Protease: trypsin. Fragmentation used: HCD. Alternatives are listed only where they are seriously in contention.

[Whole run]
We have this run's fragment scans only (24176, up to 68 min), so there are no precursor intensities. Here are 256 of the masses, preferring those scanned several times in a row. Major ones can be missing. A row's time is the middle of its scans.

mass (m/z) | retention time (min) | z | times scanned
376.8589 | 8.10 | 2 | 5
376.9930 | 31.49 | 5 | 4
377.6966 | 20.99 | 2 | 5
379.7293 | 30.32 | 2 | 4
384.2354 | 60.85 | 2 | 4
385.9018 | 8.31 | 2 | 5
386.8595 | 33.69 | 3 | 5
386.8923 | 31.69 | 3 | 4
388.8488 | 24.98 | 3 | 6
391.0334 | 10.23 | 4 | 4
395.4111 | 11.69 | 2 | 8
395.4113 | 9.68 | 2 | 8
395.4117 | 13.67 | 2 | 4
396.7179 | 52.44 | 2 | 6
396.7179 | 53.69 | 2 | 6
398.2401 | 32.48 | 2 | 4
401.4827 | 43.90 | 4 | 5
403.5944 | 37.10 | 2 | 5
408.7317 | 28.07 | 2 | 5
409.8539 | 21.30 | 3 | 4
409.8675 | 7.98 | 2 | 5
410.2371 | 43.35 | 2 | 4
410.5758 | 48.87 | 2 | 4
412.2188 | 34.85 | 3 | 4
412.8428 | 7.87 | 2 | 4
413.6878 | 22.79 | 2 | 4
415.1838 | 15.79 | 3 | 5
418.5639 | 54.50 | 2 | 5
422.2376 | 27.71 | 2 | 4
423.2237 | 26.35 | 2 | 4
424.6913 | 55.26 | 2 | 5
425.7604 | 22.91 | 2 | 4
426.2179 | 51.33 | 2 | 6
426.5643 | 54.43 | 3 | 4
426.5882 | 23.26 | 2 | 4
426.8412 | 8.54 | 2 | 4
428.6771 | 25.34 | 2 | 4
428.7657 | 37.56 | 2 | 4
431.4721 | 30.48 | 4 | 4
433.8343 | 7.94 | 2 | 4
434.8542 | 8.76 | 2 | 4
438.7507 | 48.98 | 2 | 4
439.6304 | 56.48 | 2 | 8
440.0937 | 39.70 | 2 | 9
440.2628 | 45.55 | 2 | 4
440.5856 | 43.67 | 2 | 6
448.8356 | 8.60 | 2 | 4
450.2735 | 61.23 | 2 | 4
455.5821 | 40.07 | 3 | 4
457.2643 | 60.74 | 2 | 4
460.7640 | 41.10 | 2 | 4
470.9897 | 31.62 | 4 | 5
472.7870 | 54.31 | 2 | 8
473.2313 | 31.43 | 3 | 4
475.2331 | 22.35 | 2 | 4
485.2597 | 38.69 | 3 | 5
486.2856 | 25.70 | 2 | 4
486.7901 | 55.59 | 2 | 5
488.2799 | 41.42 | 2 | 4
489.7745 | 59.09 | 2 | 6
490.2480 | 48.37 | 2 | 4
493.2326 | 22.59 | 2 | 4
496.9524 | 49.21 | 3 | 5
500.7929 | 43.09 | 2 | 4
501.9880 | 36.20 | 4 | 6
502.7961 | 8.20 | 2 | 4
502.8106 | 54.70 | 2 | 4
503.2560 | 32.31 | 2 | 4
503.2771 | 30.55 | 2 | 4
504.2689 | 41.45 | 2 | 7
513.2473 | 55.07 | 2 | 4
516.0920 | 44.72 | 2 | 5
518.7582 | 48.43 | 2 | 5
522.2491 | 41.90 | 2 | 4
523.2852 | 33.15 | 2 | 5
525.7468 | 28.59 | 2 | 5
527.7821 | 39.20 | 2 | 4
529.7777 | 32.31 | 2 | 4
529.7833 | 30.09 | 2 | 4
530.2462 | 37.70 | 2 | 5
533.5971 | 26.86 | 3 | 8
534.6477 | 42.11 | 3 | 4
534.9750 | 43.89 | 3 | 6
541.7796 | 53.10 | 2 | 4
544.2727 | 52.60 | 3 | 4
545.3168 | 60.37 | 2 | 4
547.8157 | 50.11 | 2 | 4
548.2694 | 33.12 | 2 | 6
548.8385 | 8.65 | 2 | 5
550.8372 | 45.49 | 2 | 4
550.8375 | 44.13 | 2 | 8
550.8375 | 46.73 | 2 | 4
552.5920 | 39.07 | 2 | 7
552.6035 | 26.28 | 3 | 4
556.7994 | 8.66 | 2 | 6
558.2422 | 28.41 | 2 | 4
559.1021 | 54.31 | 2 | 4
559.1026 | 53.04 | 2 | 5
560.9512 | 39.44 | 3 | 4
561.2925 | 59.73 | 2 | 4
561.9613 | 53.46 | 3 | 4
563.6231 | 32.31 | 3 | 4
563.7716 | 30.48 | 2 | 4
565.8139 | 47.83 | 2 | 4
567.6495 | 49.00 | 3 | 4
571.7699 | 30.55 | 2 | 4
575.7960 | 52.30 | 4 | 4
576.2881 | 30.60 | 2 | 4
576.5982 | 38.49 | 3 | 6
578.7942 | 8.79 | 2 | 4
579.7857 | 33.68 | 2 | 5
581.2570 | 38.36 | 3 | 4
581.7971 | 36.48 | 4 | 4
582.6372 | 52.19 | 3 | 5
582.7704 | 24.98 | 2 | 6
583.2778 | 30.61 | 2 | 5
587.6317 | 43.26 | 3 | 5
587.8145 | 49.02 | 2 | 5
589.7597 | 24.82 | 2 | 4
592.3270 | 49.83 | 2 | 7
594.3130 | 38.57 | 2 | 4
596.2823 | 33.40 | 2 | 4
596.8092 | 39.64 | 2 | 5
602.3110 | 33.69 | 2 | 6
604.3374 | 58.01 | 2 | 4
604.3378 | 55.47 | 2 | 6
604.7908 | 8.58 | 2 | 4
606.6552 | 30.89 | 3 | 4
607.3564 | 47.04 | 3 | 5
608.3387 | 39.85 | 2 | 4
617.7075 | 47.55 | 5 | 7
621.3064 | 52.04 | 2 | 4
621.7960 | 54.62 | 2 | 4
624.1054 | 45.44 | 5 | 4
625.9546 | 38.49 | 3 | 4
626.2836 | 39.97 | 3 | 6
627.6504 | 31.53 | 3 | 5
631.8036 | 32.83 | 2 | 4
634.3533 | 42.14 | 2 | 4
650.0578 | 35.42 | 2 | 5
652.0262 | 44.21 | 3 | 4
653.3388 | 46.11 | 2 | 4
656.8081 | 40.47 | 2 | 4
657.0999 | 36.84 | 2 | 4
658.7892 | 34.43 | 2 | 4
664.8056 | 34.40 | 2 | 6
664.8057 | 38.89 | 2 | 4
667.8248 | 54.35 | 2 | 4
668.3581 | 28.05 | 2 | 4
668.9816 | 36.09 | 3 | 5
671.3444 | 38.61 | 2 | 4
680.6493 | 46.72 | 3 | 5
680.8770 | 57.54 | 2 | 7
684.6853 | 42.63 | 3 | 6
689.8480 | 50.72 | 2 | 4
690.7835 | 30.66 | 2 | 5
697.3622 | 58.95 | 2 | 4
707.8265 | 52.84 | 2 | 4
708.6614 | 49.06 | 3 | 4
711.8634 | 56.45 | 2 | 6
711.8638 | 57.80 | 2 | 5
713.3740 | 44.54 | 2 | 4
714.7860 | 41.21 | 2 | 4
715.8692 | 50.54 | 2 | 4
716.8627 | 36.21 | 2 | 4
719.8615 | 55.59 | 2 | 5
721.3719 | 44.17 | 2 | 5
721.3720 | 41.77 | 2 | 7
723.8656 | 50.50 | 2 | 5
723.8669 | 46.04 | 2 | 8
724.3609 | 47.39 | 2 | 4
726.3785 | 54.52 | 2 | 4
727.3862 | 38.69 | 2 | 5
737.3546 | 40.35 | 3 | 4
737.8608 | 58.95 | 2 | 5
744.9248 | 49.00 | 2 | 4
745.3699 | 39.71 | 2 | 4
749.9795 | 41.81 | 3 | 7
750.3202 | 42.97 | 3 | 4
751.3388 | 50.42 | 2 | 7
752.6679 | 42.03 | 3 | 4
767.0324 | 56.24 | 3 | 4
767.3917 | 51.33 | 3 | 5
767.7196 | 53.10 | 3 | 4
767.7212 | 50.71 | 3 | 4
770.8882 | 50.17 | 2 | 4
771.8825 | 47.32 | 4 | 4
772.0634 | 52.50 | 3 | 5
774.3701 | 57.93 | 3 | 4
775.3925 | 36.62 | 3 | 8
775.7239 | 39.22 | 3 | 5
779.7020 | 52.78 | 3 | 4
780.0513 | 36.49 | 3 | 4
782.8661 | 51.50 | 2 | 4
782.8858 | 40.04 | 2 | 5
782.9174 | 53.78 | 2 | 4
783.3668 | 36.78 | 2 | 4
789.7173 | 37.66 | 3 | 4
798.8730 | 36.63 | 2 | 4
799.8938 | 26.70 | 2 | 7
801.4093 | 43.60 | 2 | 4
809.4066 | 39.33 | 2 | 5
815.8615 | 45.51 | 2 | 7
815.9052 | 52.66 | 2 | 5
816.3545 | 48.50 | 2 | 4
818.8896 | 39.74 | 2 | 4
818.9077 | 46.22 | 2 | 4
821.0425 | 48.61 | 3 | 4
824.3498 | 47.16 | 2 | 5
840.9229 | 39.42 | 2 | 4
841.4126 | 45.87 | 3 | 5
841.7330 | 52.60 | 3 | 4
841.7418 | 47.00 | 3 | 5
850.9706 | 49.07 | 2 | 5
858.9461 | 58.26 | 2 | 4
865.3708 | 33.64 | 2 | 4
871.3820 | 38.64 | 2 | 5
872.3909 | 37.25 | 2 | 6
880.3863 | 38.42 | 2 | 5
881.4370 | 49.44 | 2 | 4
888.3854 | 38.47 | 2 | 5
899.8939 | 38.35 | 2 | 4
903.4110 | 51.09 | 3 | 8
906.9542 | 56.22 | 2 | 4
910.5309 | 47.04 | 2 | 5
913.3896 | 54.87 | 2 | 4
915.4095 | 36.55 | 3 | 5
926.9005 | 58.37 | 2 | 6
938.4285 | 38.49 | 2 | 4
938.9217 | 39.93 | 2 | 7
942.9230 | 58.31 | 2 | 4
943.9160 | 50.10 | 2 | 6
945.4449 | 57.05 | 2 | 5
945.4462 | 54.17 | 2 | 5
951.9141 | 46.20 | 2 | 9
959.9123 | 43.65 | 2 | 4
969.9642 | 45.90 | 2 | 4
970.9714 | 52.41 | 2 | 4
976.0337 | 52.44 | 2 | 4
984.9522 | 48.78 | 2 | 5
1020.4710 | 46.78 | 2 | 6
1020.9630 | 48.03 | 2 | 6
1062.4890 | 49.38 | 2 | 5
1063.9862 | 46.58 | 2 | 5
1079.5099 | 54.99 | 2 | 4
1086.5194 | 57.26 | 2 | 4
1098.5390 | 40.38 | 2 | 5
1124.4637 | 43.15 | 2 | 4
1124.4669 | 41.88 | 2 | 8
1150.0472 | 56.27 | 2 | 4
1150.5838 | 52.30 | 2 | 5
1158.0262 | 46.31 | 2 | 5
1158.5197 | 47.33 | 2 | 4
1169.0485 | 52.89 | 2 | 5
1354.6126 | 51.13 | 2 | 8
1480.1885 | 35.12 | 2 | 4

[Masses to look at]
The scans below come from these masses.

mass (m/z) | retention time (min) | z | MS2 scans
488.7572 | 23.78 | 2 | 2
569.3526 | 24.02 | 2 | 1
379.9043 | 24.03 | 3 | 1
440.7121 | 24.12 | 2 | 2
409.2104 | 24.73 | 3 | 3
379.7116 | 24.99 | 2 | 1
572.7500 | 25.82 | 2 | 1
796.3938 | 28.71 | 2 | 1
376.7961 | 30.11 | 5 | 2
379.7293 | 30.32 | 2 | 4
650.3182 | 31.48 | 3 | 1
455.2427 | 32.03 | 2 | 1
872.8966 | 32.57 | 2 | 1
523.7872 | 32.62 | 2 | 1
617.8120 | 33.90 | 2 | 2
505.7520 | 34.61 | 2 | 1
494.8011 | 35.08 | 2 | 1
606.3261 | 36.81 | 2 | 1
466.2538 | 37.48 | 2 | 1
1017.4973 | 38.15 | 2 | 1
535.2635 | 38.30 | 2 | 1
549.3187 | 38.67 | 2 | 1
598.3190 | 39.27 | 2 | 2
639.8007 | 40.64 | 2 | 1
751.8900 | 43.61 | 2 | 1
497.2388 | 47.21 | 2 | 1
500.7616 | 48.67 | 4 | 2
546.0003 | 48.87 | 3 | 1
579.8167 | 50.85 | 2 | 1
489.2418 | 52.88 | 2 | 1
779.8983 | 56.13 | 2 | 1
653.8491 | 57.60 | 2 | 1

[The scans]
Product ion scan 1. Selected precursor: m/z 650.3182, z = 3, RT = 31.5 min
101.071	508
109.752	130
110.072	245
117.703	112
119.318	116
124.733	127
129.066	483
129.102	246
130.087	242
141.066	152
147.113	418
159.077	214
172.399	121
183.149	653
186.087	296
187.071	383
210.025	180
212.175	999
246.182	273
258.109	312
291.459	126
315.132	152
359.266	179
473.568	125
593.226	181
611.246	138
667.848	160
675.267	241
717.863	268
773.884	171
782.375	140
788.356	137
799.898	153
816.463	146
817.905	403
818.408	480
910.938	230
Sequence: GAGEAETGHDAHTDQLLVK
Confidence: 90%
Not ruled out: nothing close
Peak annotations: 147.113 is y1+, 246.182 is y2+, 359.266 is y3+, 717.863 is y13++, 817.905 is y15++, 910.938 is y17++, 129.066 is b2+, 186.087 is b3+, 315.132 is b4+, 675.267 is b14++, 129.102 is y1-H2O+, 130.087 is y1-NH3+, 773.884 is y14-NH3++, 101.071 is a2+, 141.066 is int TG-H2O, 159.077 is int TG, 187.071 is int GE, 258.109 is int AGE, 110.072 is imm H, 818.408 is y15++ 13C

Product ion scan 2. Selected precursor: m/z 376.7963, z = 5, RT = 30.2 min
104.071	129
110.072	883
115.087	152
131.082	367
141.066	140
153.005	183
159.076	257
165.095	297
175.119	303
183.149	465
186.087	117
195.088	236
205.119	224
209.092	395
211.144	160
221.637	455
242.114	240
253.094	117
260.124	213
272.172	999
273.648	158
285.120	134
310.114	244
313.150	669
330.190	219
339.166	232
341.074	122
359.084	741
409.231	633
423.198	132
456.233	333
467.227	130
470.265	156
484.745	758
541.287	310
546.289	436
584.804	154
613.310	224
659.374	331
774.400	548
Sequence: SATPIANGSLGHDIHHPR
Confidence: 99%
Not ruled out: nothing close
Peak annotations: 175.119 is y1+, 272.172 is y2+, 409.231 is y3+, 205.119 is y3++, 546.289 is y4+, 273.648 is y4++, 659.374 is y5+, 330.190 is y5++, 774.400 is y6+, 456.233 is y7++, 484.745 is y8++, 541.287 is y9++, 584.804 is y10++, 613.310 is y11++, 159.076 is b2+, 260.124 is b3+, 470.265 is b5+, 141.066 is b2-H2O+, 242.114 is b3-H2O+, 339.166 is b4-H2O+, 131.082 is a2+, 183.149 is int PI-CO, 186.087 is int AN, 195.088 is int GH, 211.144 is int PI, 253.094 is int HD, 310.114 is int GHD, 423.198 is int LGHD, 110.072 is imm H

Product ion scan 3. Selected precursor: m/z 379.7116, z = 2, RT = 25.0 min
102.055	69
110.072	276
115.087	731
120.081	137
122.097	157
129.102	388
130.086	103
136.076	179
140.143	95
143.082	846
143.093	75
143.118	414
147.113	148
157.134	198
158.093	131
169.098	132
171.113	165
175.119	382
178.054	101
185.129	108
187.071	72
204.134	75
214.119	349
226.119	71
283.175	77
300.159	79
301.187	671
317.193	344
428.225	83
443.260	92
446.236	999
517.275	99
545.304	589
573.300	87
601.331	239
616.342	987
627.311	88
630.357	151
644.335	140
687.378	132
Sequence: AAAVEAAR
Confidence: 99%
Not ruled out: nothing close
Peak annotations: 175.119 is y1+, 317.193 is y3+, 446.236 is y4+, 545.304 is y5+, 616.342 is y6+, 687.378 is y7+, 143.082 is b2+, 214.119 is b3+, 158.093 is y1-NH3+, 428.225 is y4-H2O+, 300.159 is y6-NH3++, 115.087 is a2+, 143.118 is int AV-CO, 171.113 is int AV, 102.055 is imm E

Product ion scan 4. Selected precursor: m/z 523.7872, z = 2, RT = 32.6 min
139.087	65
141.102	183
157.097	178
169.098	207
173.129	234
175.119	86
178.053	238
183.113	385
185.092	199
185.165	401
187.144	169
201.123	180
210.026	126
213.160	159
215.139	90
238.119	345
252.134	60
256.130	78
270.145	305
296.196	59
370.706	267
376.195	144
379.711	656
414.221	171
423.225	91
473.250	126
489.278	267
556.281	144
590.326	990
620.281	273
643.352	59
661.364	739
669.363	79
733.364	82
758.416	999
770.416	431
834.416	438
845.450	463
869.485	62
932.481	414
Sequence: IVTIM(ox)SNPR
Confidence: 98%
Not ruled out: nothing close
Peak annotations: 175.119 is y1+, 473.250 is y4+, 620.281 is y5+, 733.364 is y6+, 834.416 is y7+, 213.160 is b2+, 661.364 is b6+, 556.281 is y5-CH4SO+, 770.416 is y7-CH4SO+, 869.485 is y8-CH4SO+, 296.196 is b3-H2O+, 643.352 is b6-H2O+, 185.165 is a2+
Likely interfering peptide: LSSPATLNSR (2+, m/z 523.28): 201.123 is b2+, 376.195 is y3+, 489.278 is y4+, 590.326 is y5+, 758.416 is y7+, 845.450 is y8+, 932.481 is y9+

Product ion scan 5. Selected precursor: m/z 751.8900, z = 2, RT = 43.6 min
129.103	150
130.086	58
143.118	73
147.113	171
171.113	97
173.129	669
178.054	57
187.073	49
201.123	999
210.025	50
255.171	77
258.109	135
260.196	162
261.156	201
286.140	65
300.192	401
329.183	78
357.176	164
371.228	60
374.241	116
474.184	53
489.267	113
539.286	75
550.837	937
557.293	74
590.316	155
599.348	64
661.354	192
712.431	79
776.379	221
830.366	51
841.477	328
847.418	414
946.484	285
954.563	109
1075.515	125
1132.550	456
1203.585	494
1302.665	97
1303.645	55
Sequence: SLVAGEVADATDINK
Confidence: 99%
Not ruled out: nothing close
Peak annotations: 147.113 is y1+, 261.156 is y2+, 374.241 is y3+, 489.267 is y4+, 590.316 is y5+, 661.354 is y6+, 776.379 is y7+, 847.418 is y8+, 946.484 is y9+, 1132.550 is y11+, 1203.585 is y12+, 1302.665 is y13+, 201.123 is b2+, 300.192 is b3+, 371.228 is b4+, 557.293 is b6+, 129.103 is y1-H2O+, 130.086 is y1-NH3+, 539.286 is b6-H2O+, 173.129 is a2+, 143.118 is int VA-CO, 171.113 is int VA, 187.073 is int GE, 258.109 is int AGE, 286.140 is int GEV, 357.176 is int VAGE

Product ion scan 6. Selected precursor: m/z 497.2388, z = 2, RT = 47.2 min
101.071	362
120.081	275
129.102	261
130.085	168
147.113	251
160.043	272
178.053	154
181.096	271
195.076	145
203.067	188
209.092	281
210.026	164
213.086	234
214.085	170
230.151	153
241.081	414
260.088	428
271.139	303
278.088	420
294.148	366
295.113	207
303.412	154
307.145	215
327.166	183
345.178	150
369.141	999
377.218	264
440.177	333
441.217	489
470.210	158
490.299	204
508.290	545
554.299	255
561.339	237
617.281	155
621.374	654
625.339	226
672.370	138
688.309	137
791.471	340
Sequence: (pyro)-QEQALFM(ox)K
Confidence: 99%
Not ruled out: nothing close
Peak annotations: 147.113 is y1+, 294.148 is y2+, 441.217 is y3+, 554.299 is y4+, 625.339 is y5+, 241.081 is b2+, 369.141 is b3+, 440.177 is b4+, 129.102 is y1-H2O+, 130.085 is y1-NH3+, 230.151 is y2-CH4SO+, 377.218 is y3-CH4SO+, 490.299 is y4-CH4SO+, 561.339 is y5-CH4SO+, 213.086 is a2+, 101.071 is imm Q, 120.081 is imm F
Likely interfering peptide: SDGLIGLYR (2+, m/z 497.27): 203.067 is b2+, 260.088 is b3+, 508.290 is y4+, 621.374 is y5+, 791.471 is y7+

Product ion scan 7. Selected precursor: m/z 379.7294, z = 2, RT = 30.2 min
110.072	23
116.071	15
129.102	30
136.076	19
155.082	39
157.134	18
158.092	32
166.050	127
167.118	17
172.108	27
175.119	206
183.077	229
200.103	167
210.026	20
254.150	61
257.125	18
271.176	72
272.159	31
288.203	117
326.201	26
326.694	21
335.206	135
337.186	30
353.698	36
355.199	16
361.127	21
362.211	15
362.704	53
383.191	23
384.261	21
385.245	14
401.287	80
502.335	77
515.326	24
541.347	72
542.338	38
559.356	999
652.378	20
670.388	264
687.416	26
Sequence: AQGTLIR
Confidence: 99%
Not ruled out: nothing close
Peak annotations: 175.119 is y1+, 288.203 is y2+, 401.287 is y3+, 502.335 is y4+, 559.356 is y5+, 687.416 is y6+, 200.103 is b2+, 257.125 is b3+, 158.092 is y1-NH3+, 271.176 is y2-NH3+, 384.261 is y3-NH3+, 541.347 is y5-H2O+, 670.388 is y6-NH3+, 335.206 is y6-H2O++, 183.077 is b2-NH3+, 172.108 is a2+, 254.150 is int GTL-H2O, 272.159 is int GTL, 385.245 is int GTLI

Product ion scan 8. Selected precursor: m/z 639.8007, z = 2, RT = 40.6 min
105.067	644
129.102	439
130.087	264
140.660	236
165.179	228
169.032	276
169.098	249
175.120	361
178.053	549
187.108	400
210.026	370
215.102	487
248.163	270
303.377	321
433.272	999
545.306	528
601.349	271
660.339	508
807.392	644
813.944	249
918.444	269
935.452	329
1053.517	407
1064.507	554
Sequence: VDEQFDQLER
Confidence: 99%
Not ruled out: nothing close
Peak annotations: 175.120 is y1+, 545.306 is y4+, 660.339 is y5+, 807.392 is y6+, 935.452 is y7+, 1064.507 is y8+, 215.102 is b2+, 918.444 is y7-NH3+, 187.108 is a2+

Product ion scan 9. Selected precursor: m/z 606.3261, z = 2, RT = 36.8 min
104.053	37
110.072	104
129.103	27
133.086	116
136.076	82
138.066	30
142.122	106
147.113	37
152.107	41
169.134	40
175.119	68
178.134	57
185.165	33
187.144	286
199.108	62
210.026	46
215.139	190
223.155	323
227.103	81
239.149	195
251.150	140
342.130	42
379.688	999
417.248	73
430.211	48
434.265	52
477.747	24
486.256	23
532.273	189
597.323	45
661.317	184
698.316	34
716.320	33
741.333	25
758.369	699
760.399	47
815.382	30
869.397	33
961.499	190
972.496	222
Sequence: no confident match

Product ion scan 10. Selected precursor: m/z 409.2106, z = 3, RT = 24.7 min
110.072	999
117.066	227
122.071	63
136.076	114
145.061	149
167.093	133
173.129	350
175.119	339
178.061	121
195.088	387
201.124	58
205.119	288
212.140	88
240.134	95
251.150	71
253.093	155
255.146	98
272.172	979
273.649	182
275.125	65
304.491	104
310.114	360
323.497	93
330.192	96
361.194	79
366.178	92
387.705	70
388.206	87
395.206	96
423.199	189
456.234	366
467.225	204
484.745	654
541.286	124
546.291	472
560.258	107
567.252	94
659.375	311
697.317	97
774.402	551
Relative to scan 2, this peptide measures about 654.34 Da lighter. The peaks in common include that scan's y4+, y4++, y5+, y5++, y6+, y7++, y8++ and y9++.
Sequence: GSLGHDIHHPR
Confidence: 99%
Not ruled out: nothing close
Peak annotations: 175.119 is y1+, 272.172 is y2+, 205.119 is y3++, 546.291 is y4+, 273.649 is y4++, 659.375 is y5+, 330.192 is y5++, 774.402 is y6+, 387.705 is y6++, 456.234 is y7++, 484.745 is y8++, 323.497 is y8+++, 541.286 is y9++, 361.194 is y9+++, 145.061 is b2+, 567.252 is b6+, 255.146 is y2-NH3+, 240.134 is b3-H2O+, 275.125 is b6-H2O++, 117.066 is a2+, 167.093 is int GH-CO, 173.129 is int SL-CO, 195.088 is int GH, 201.124 is int SL, 251.150 is int IH, 253.093 is int HD, 310.114 is int GHD, 366.178 is int HDI, 388.206 is int IHH, 395.206 is int SLGH, 423.199 is int LGHD, 110.072 is imm H

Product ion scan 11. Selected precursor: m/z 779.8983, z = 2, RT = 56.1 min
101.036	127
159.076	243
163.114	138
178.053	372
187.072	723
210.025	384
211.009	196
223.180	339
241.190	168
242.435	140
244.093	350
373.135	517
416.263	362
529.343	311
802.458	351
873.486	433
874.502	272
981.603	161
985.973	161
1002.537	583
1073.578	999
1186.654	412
Sequence: DAGEIAEAC(cam)LLLQR
Confidence: 99%
Not ruled out: nothing close
Peak annotations: 416.263 is y3+, 529.343 is y4+, 802.458 is y6+, 873.486 is y7+, 1002.537 is y8+, 1073.578 is y9+, 1186.654 is y10+, 187.072 is b2+, 244.093 is b3+, 373.135 is b4+, 159.076 is a2+

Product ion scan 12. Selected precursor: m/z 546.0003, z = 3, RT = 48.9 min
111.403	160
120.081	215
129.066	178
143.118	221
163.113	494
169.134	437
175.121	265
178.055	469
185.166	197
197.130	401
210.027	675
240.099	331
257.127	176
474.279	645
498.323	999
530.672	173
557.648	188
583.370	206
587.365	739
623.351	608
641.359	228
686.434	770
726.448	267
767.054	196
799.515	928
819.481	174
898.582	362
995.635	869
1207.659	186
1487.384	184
Sequence: QQLTGIPVLVLGNKR
Confidence: 99%
Not ruled out: nothing close
Peak annotations: 175.121 is y1+, 474.279 is y4+, 587.365 is y5+, 686.434 is y6+, 799.515 is y7+, 898.582 is y8+, 995.635 is y9+, 498.323 is y9++, 583.370 is y11++, 257.127 is b2+, 641.359 is b6+, 240.099 is b2-NH3+, 623.351 is b6-H2O+, 819.481 is b8-H2O+, 169.134 is int PV-CO, 197.130 is int PV

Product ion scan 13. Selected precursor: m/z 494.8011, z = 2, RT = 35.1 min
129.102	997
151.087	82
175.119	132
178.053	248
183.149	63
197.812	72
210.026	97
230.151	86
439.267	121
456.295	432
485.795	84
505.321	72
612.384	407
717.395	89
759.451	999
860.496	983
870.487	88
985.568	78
Sequence: KTFGVPIAR
Confidence: 99%
Not ruled out: nothing close
Peak annotations: 175.119 is y1+, 456.295 is y4+, 612.384 is y6+, 759.451 is y7+, 860.496 is y8+, 230.151 is b2+, 439.267 is y4-NH3+, 485.795 is prec-H2O++

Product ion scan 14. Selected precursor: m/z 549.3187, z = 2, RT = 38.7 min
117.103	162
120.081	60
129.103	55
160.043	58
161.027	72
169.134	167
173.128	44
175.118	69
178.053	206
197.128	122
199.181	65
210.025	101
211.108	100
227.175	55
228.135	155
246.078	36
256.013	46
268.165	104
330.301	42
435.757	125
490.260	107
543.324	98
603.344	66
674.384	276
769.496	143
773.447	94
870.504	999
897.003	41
Sequence: VQPVAISVER
Confidence: 99%
Not ruled out: nothing close
Peak annotations: 175.118 is y1+, 490.260 is y4+, 603.344 is y5+, 674.384 is y6+, 773.447 is y7+, 870.504 is y8+, 435.757 is y8++, 228.135 is b2+, 211.108 is b2-NH3+, 169.134 is int PV-CO, 197.128 is int PV, 268.165 is int PVA

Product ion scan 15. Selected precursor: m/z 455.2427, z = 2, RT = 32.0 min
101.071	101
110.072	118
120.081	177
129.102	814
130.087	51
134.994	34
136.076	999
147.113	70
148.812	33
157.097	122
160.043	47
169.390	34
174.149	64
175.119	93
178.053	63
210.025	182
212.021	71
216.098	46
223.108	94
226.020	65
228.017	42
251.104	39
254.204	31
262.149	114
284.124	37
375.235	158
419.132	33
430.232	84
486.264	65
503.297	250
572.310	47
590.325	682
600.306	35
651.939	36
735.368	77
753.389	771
Sequence: GVYSQISR
Confidence: 99%
Not ruled out: nothing close
Peak annotations: 175.119 is y1+, 262.149 is y2+, 375.235 is y3+, 503.297 is y4+, 590.325 is y5+, 753.389 is y6+, 157.097 is b2+, 735.368 is b7+, 486.264 is y4-NH3+, 572.310 is y5-H2O+, 129.102 is a2+, 216.098 is int SQ, 223.108 is int YS-CO, 251.104 is int YS, 101.071 is imm Q, 136.076 is imm Y

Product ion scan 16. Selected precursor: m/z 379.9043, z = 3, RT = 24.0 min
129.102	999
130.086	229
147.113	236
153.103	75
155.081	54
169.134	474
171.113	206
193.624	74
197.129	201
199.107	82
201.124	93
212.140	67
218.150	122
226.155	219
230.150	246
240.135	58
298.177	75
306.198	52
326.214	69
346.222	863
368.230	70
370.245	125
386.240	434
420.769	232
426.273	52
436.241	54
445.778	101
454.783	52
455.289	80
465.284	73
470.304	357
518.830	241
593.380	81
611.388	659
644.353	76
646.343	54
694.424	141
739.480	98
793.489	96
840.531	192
Sequence: TPVTKPKPAAK
Confidence: 99%
Not ruled out: nothing close
Peak annotations: 147.113 is y1+, 218.150 is y2+, 386.240 is y4+, 193.624 is y4++, 611.388 is y6+, 306.198 is y6++, 739.480 is y7+, 370.245 is y7++, 840.531 is y8+, 420.769 is y8++, 470.304 is y9++, 518.830 is y10++, 346.222 is y10+++, 199.107 is b2+, 298.177 is b3+, 129.102 is y1-H2O+, 130.086 is y1-NH3+, 201.124 is y2-NH3+, 368.230 is y4-H2O+, 171.113 is a2+, 169.134 is int PV-CO, 197.129 is int PV, 212.140 is int TK-H2O, 226.155 is int KP, 230.150 is int TK, 240.135 is int PAA, 426.273 is int PVTK, 465.284 is int PKPAA

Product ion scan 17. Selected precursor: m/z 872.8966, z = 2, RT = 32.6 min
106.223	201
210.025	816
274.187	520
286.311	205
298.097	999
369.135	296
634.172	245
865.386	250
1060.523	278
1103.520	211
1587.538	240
Sequence: C(cam)HAC(cam)IGGTN(deam)VREDVR
Confidence: 60%
Not ruled out: nothing close
Peak annotations: 274.187 is y2+, 298.097 is b2+, 369.135 is b3+

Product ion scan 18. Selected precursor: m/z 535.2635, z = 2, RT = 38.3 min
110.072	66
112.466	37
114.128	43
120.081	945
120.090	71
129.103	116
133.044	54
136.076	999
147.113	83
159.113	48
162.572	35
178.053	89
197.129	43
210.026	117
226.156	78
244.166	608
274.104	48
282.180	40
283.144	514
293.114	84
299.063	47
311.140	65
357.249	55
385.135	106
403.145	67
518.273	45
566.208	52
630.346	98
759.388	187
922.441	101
Sequence: FYETGDIPK
Confidence: 99%
Not ruled out: nothing close
Peak annotations: 147.113 is y1+, 244.166 is y2+, 357.249 is y3+, 630.346 is y6+, 759.388 is y7+, 311.140 is b2+, 129.103 is y1-H2O+, 226.156 is y2-H2O+, 283.144 is a2+, 274.104 is int TGD, 293.114 is int YE, 403.145 is int ETGD, 120.081 is imm F, 136.076 is imm Y

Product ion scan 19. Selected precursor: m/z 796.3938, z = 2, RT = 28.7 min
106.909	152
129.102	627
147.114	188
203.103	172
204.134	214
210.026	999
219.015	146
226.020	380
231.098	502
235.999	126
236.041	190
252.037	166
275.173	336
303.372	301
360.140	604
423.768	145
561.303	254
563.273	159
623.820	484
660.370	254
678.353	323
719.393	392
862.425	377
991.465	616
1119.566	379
Sequence: TEELKESDVGTQAGK
Confidence: 99%
Not ruled out: nothing close
Peak annotations: 147.114 is y1+, 204.134 is y2+, 275.173 is y3+, 561.303 is y6+, 660.370 is y7+, 862.425 is y9+, 991.465 is y10+, 1119.566 is y11+, 231.098 is b2+, 360.140 is b3+, 129.102 is y1-H2O+, 203.103 is a2+

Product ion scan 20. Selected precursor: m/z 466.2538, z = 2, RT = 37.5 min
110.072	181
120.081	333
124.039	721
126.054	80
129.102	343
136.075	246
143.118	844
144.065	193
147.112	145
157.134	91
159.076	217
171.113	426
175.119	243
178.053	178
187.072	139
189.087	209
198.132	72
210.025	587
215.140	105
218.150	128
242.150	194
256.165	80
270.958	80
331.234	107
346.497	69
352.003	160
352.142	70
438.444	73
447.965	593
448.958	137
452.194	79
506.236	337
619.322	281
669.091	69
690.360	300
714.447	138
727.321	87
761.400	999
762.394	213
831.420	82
Sequence: AVAALAMER
Confidence: 80%
Not ruled out: nothing close
Peak annotations: 175.119 is y1+, 506.236 is y4+, 619.322 is y5+, 690.360 is y6+, 761.400 is y7+, 171.113 is b2+, 242.150 is b3+, 143.118 is a2+, 256.165 is int AAL

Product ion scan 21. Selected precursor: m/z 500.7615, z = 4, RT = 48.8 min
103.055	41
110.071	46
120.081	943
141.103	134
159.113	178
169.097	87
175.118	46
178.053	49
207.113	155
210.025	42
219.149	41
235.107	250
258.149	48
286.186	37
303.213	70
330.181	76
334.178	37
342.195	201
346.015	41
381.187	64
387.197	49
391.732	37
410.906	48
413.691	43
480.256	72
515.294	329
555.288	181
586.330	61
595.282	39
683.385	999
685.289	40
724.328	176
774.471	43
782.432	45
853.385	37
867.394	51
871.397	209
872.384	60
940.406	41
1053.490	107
Sequence: SVGHVDEFLSFVPAPDRK
Confidence: 99%
Not ruled out: nothing close
Peak annotations: 303.213 is y2+, 515.294 is y4+, 258.149 is y4++, 586.330 is y5+, 683.385 is y6+, 342.195 is y6++, 391.732 is y7++, 381.187 is b4+, 480.256 is b5+, 595.282 is b6+, 724.328 is b7+, 871.397 is b8+, 286.186 is y2-NH3+, 169.097 is b2-H2O+, 853.385 is b8-H2O+, 1053.490 is b10-H2O+, 159.113 is a2+, 207.113 is int SF-CO, 235.107 is int SF, 334.178 is int SFV, 110.071 is imm H, 120.081 is imm F

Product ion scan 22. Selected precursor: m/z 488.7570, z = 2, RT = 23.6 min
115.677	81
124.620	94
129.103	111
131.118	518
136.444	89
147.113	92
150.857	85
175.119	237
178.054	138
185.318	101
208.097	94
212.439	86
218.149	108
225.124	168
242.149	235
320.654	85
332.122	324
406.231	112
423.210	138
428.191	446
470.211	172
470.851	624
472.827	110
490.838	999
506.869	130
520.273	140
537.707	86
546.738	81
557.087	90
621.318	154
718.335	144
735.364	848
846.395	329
Sequence: LQNTNSTAK
Confidence: 99%
Not ruled out: nothing close
Peak annotations: 147.113 is y1+, 218.149 is y2+, 406.231 is y4+, 520.273 is y5+, 621.318 is y6+, 735.364 is y7+, 242.149 is b2+, 129.103 is y1-H2O+, 718.335 is y7-NH3+, 846.395 is y8-NH3+, 423.210 is y8-H2O++, 225.124 is b2-NH3+

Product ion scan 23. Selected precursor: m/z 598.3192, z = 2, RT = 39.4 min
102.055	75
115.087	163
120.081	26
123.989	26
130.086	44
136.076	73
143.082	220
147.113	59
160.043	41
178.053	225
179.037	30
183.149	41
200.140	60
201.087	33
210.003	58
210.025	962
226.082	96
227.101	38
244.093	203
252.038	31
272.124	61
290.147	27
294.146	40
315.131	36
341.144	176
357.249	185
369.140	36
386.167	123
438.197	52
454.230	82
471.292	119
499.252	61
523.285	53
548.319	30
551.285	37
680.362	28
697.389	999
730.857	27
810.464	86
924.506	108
Sequence: AAENIPENPLK
Confidence: 99%
Not ruled out: nothing close
Peak annotations: 147.113 is y1+, 357.249 is y3+, 471.292 is y4+, 697.389 is y6+, 810.464 is y7+, 924.506 is y8+, 143.082 is b2+, 272.124 is b3+, 386.167 is b4+, 499.252 is b5+, 130.086 is y1-NH3+, 680.362 is y6-NH3+, 369.140 is b4-NH3+, 115.087 is a2+, 201.087 is int AE, 226.082 is int EN-H2O, 227.101 is int PE, 244.093 is int EN, 315.131 is int AEN, 341.144 is int PEN, 438.197 is int PENP, 454.230 is int ENIP, 551.285 is int PENPL, 102.055 is imm E

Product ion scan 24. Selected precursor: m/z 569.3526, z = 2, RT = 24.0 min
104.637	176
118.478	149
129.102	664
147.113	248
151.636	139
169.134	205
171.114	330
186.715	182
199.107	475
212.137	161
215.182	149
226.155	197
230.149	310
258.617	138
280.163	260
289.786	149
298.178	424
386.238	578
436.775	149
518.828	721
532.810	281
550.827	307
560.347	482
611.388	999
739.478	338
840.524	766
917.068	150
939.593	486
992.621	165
The same neutral mass as scan 16, at another charge and at about the same time. Shared peaks include scan 16's b2+, b3+, y1+, y4+, y6+, y7+, y8+ and y10++.
Sequence: TPVTKPKPAAK
Confidence: 99%
Not ruled out: nothing close
Peak annotations: 147.113 is y1+, 386.238 is y4+, 611.388 is y6+, 739.478 is y7+, 840.524 is y8+, 939.593 is y9+, 518.828 is y10++, 199.107 is b2+, 298.178 is b3+, 129.102 is y1-H2O+, 280.163 is b3-H2O+, 171.114 is a2+, 560.347 is prec-H2O++, 212.137 is int TK-H2O, 226.155 is int KP, 230.149 is int TK

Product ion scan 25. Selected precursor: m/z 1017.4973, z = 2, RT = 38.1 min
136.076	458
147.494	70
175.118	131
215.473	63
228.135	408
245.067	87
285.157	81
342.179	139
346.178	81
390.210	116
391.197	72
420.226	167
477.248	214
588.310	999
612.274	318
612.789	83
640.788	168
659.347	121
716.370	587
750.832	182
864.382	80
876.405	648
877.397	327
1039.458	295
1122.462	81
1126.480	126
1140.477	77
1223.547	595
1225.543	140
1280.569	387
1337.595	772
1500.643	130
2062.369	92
Sequence: no reliable match

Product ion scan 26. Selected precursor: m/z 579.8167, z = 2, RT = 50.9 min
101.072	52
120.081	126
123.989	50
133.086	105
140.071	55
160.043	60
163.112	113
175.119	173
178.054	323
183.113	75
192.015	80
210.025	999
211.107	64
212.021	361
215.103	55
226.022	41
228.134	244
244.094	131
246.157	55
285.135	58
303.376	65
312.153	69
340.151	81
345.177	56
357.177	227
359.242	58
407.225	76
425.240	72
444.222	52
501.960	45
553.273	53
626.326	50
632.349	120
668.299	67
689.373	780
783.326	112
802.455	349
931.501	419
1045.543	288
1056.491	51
Sequence: INELGSWLAR
Confidence: 99%
Not ruled out: nothing close
Peak annotations: 175.119 is y1+, 246.157 is y2+, 359.242 is y3+, 632.349 is y5+, 689.373 is y6+, 802.455 is y7+, 931.501 is y8+, 1045.543 is y9+, 228.134 is b2+, 357.177 is b3+, 211.107 is b2-NH3+, 340.151 is b3-NH3+, 244.094 is int NE, 444.222 is int LGSW

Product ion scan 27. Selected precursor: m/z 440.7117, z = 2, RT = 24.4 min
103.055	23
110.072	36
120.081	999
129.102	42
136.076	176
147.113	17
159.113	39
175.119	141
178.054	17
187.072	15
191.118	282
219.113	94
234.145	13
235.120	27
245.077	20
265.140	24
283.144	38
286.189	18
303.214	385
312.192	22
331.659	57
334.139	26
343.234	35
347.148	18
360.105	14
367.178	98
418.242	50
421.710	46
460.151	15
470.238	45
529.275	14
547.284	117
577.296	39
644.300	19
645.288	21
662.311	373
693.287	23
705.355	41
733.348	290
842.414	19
Sequence: FADEDKR
Confidence: 99%
Not ruled out: nothing close
Peak annotations: 175.119 is y1+, 303.214 is y2+, 418.242 is y3+, 547.284 is y4+, 662.311 is y5+, 331.659 is y5++, 733.348 is y6+, 367.178 is y6++, 219.113 is b2+, 334.139 is b3+, 286.189 is y2-NH3+, 529.275 is y4-H2O+, 265.140 is y4-H2O++, 644.300 is y5-H2O+, 645.288 is y5-NH3+, 191.118 is a2+, 187.072 is int AD, 245.077 is int DE, 360.105 is int DED, 120.081 is imm F

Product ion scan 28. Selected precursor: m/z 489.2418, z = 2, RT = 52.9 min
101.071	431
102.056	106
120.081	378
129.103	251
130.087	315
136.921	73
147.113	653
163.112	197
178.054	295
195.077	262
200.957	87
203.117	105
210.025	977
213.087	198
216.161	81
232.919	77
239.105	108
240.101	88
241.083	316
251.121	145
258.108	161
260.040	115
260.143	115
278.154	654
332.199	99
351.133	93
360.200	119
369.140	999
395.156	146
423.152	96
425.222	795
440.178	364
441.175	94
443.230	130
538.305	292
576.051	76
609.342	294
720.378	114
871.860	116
Compared with scan 6, the neutral mass is about 15.99 Da lighter. Shared peaks include that scan's b2+, b3+, b4+ and y1+. Shifted by that mass: that scan's y2+ to 278.154, y3+ to 425.222, y4+ to 538.305, y5+ to 609.342.
Sequence: (pyro)-QEQALFMK
Confidence: 99%
Not ruled out: nothing close
Peak annotations: 147.113 is y1+, 278.154 is y2+, 425.222 is y3+, 538.305 is y4+, 609.342 is y5+, 241.083 is b2+, 369.140 is b3+, 440.178 is b4+, 129.103 is y1-H2O+, 130.087 is y1-NH3+, 260.143 is y2-H2O+, 720.378 is y6-NH3+, 351.133 is b3-H2O+, 423.152 is b4-NH3+, 213.087 is a2+, 258.108 is int EQ, 332.199 is int ALF, 101.071 is imm Q, 102.056 is imm E, 120.081 is imm F

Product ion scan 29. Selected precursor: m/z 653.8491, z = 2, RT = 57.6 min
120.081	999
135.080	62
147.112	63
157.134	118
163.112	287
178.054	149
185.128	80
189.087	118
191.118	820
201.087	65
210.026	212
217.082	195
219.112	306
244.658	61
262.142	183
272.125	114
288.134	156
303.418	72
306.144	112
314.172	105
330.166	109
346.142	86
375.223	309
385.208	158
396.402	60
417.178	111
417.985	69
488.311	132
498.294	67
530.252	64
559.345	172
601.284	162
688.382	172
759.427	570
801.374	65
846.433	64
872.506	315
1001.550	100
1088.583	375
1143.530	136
Sequence: AFSELAEAILDK
Confidence: 99%
Not ruled out: nothing close
Peak annotations: 147.112 is y1+, 262.142 is y2+, 375.223 is y3+, 488.311 is y4+, 559.345 is y5+, 688.382 is y6+, 759.427 is y7+, 872.506 is y8+, 1001.550 is y9+, 1088.583 is y10+, 219.112 is b2+, 306.144 is b3+, 288.134 is b3-H2O+, 417.178 is b4-H2O+, 801.374 is b8-H2O+, 191.118 is a2+, 157.134 is int LA-CO, 185.128 is int LA, 189.087 is int SE-CO, 201.087 is int AE, 217.082 is int SE, 272.125 is int AEA, 314.172 is int ELA, 330.166 is int SEL, 385.208 is int LAEA, 120.081 is imm F

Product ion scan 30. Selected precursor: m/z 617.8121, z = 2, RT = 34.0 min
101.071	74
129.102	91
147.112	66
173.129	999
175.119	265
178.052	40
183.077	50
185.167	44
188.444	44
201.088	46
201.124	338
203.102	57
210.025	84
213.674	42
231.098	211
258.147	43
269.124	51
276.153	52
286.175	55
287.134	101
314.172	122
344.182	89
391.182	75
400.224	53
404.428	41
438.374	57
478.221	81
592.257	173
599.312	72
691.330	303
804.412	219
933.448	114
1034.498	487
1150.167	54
Sequence: TVTEIVNSDEK
Confidence: 99%
Not ruled out: nothing close
Peak annotations: 147.112 is y1+, 276.153 is y2+, 391.182 is y3+, 478.221 is y4+, 592.257 is y5+, 691.330 is y6+, 804.412 is y7+, 933.448 is y8+, 1034.498 is y9+, 201.124 is b2+, 129.102 is y1-H2O+, 258.147 is y2-H2O+, 173.129 is a2+, 203.102 is int TE-CO, 231.098 is int TE, 344.182 is int TEI

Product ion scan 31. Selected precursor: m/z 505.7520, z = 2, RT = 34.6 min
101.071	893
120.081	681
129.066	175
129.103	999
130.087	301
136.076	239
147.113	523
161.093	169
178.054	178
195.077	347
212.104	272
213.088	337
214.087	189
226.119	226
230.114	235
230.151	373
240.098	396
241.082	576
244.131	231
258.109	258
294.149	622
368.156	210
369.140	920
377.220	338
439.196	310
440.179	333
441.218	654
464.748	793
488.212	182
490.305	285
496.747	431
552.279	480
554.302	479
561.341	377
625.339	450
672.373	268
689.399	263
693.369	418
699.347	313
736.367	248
Against scan 6, the neutral mass is about 17.03 Da heavier. Recurring here: scan 6's y1+, y2+, y3+, y4+ and y5+. Moved by the same mass: that scan's b2+ to 258.109.
Sequence: QEQALFM(ox)K
Confidence: 99%
Not ruled out: nothing close
Peak annotations: 147.113 is y1+, 294.149 is y2+, 441.218 is y3+, 554.302 is y4+, 625.339 is y5+, 258.109 is b2+, 129.103 is y1-H2O+, 130.087 is y1-NH3+, 230.151 is y2-CH4SO+, 377.220 is y3-CH4SO+, 490.305 is y4-CH4SO+, 561.341 is y5-CH4SO+, 689.399 is y6-CH4SO+, 736.367 is y6-NH3+, 240.098 is b2-H2O+, 241.082 is b2-NH3+, 368.156 is b3-H2O+, 369.140 is b3-NH3+, 439.196 is b4-H2O+, 440.179 is b4-NH3+, 552.279 is b5-H2O+, 699.347 is b6-H2O+, 101.071 is a1+, 230.114 is a2+, 496.747 is prec-H2O++, 120.081 is imm F

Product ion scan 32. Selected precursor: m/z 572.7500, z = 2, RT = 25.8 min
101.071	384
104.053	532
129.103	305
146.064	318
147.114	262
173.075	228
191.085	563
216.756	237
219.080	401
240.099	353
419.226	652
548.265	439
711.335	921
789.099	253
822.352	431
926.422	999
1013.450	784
Sequence: MSSQYEGGGTK
Confidence: 99%
Not ruled out: nothing close
Peak annotations: 147.114 is y1+, 419.226 is y5+, 548.265 is y6+, 711.335 is y7+, 926.422 is y9+, 1013.450 is y10+, 219.080 is b2+, 129.103 is y1-H2O+, 822.352 is y8-NH3+, 191.085 is a2+, 101.071 is imm Q, 104.053 is imm M

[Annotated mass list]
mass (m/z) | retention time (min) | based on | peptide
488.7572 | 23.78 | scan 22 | LQNTNSTAK
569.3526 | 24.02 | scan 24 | TPVTKPKPAAK
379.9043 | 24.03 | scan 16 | TPVTKPKPAAK
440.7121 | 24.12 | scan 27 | FADEDKR
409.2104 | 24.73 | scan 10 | GSLGHDIHHPR
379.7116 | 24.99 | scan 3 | AAAVEAAR
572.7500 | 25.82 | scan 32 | MSSQYEGGGTK
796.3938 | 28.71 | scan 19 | TEELKESDVGTQAGK
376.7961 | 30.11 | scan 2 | SATPIANGSLGHDIHHPR
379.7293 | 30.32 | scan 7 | AQGTLIR
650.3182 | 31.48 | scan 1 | GAGEAETGHDAHTDQLLVK
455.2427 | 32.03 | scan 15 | GVYSQISR
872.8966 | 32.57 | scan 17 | C(cam)HAC(cam)IGGTN(deam)VREDVR (uncertain)
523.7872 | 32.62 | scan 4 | IVTIM(ox)SNPR
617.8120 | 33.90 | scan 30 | TVTEIVNSDEK
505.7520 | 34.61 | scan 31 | QEQALFM(ox)K
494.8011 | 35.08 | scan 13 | KTFGVPIAR
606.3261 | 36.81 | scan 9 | no label
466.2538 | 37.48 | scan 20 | AVAALAMER (uncertain)
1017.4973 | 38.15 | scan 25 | no label
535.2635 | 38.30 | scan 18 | FYETGDIPK
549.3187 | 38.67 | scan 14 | VQPVAISVER
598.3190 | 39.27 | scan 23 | AAENIPENPLK
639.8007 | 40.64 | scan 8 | VDEQFDQLER
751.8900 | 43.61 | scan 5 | SLVAGEVADATDINK
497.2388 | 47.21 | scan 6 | (pyro)-QEQALFM(ox)K
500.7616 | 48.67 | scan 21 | SVGHVDEFLSFVPAPDRK
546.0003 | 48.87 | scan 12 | QQLTGIPVLVLGNKR
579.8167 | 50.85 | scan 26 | INELGSWLAR
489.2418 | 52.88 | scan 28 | (pyro)-QEQALFMK
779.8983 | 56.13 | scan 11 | DAGEIAEAC(cam)LLLQR
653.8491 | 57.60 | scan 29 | AFSELAEAILDK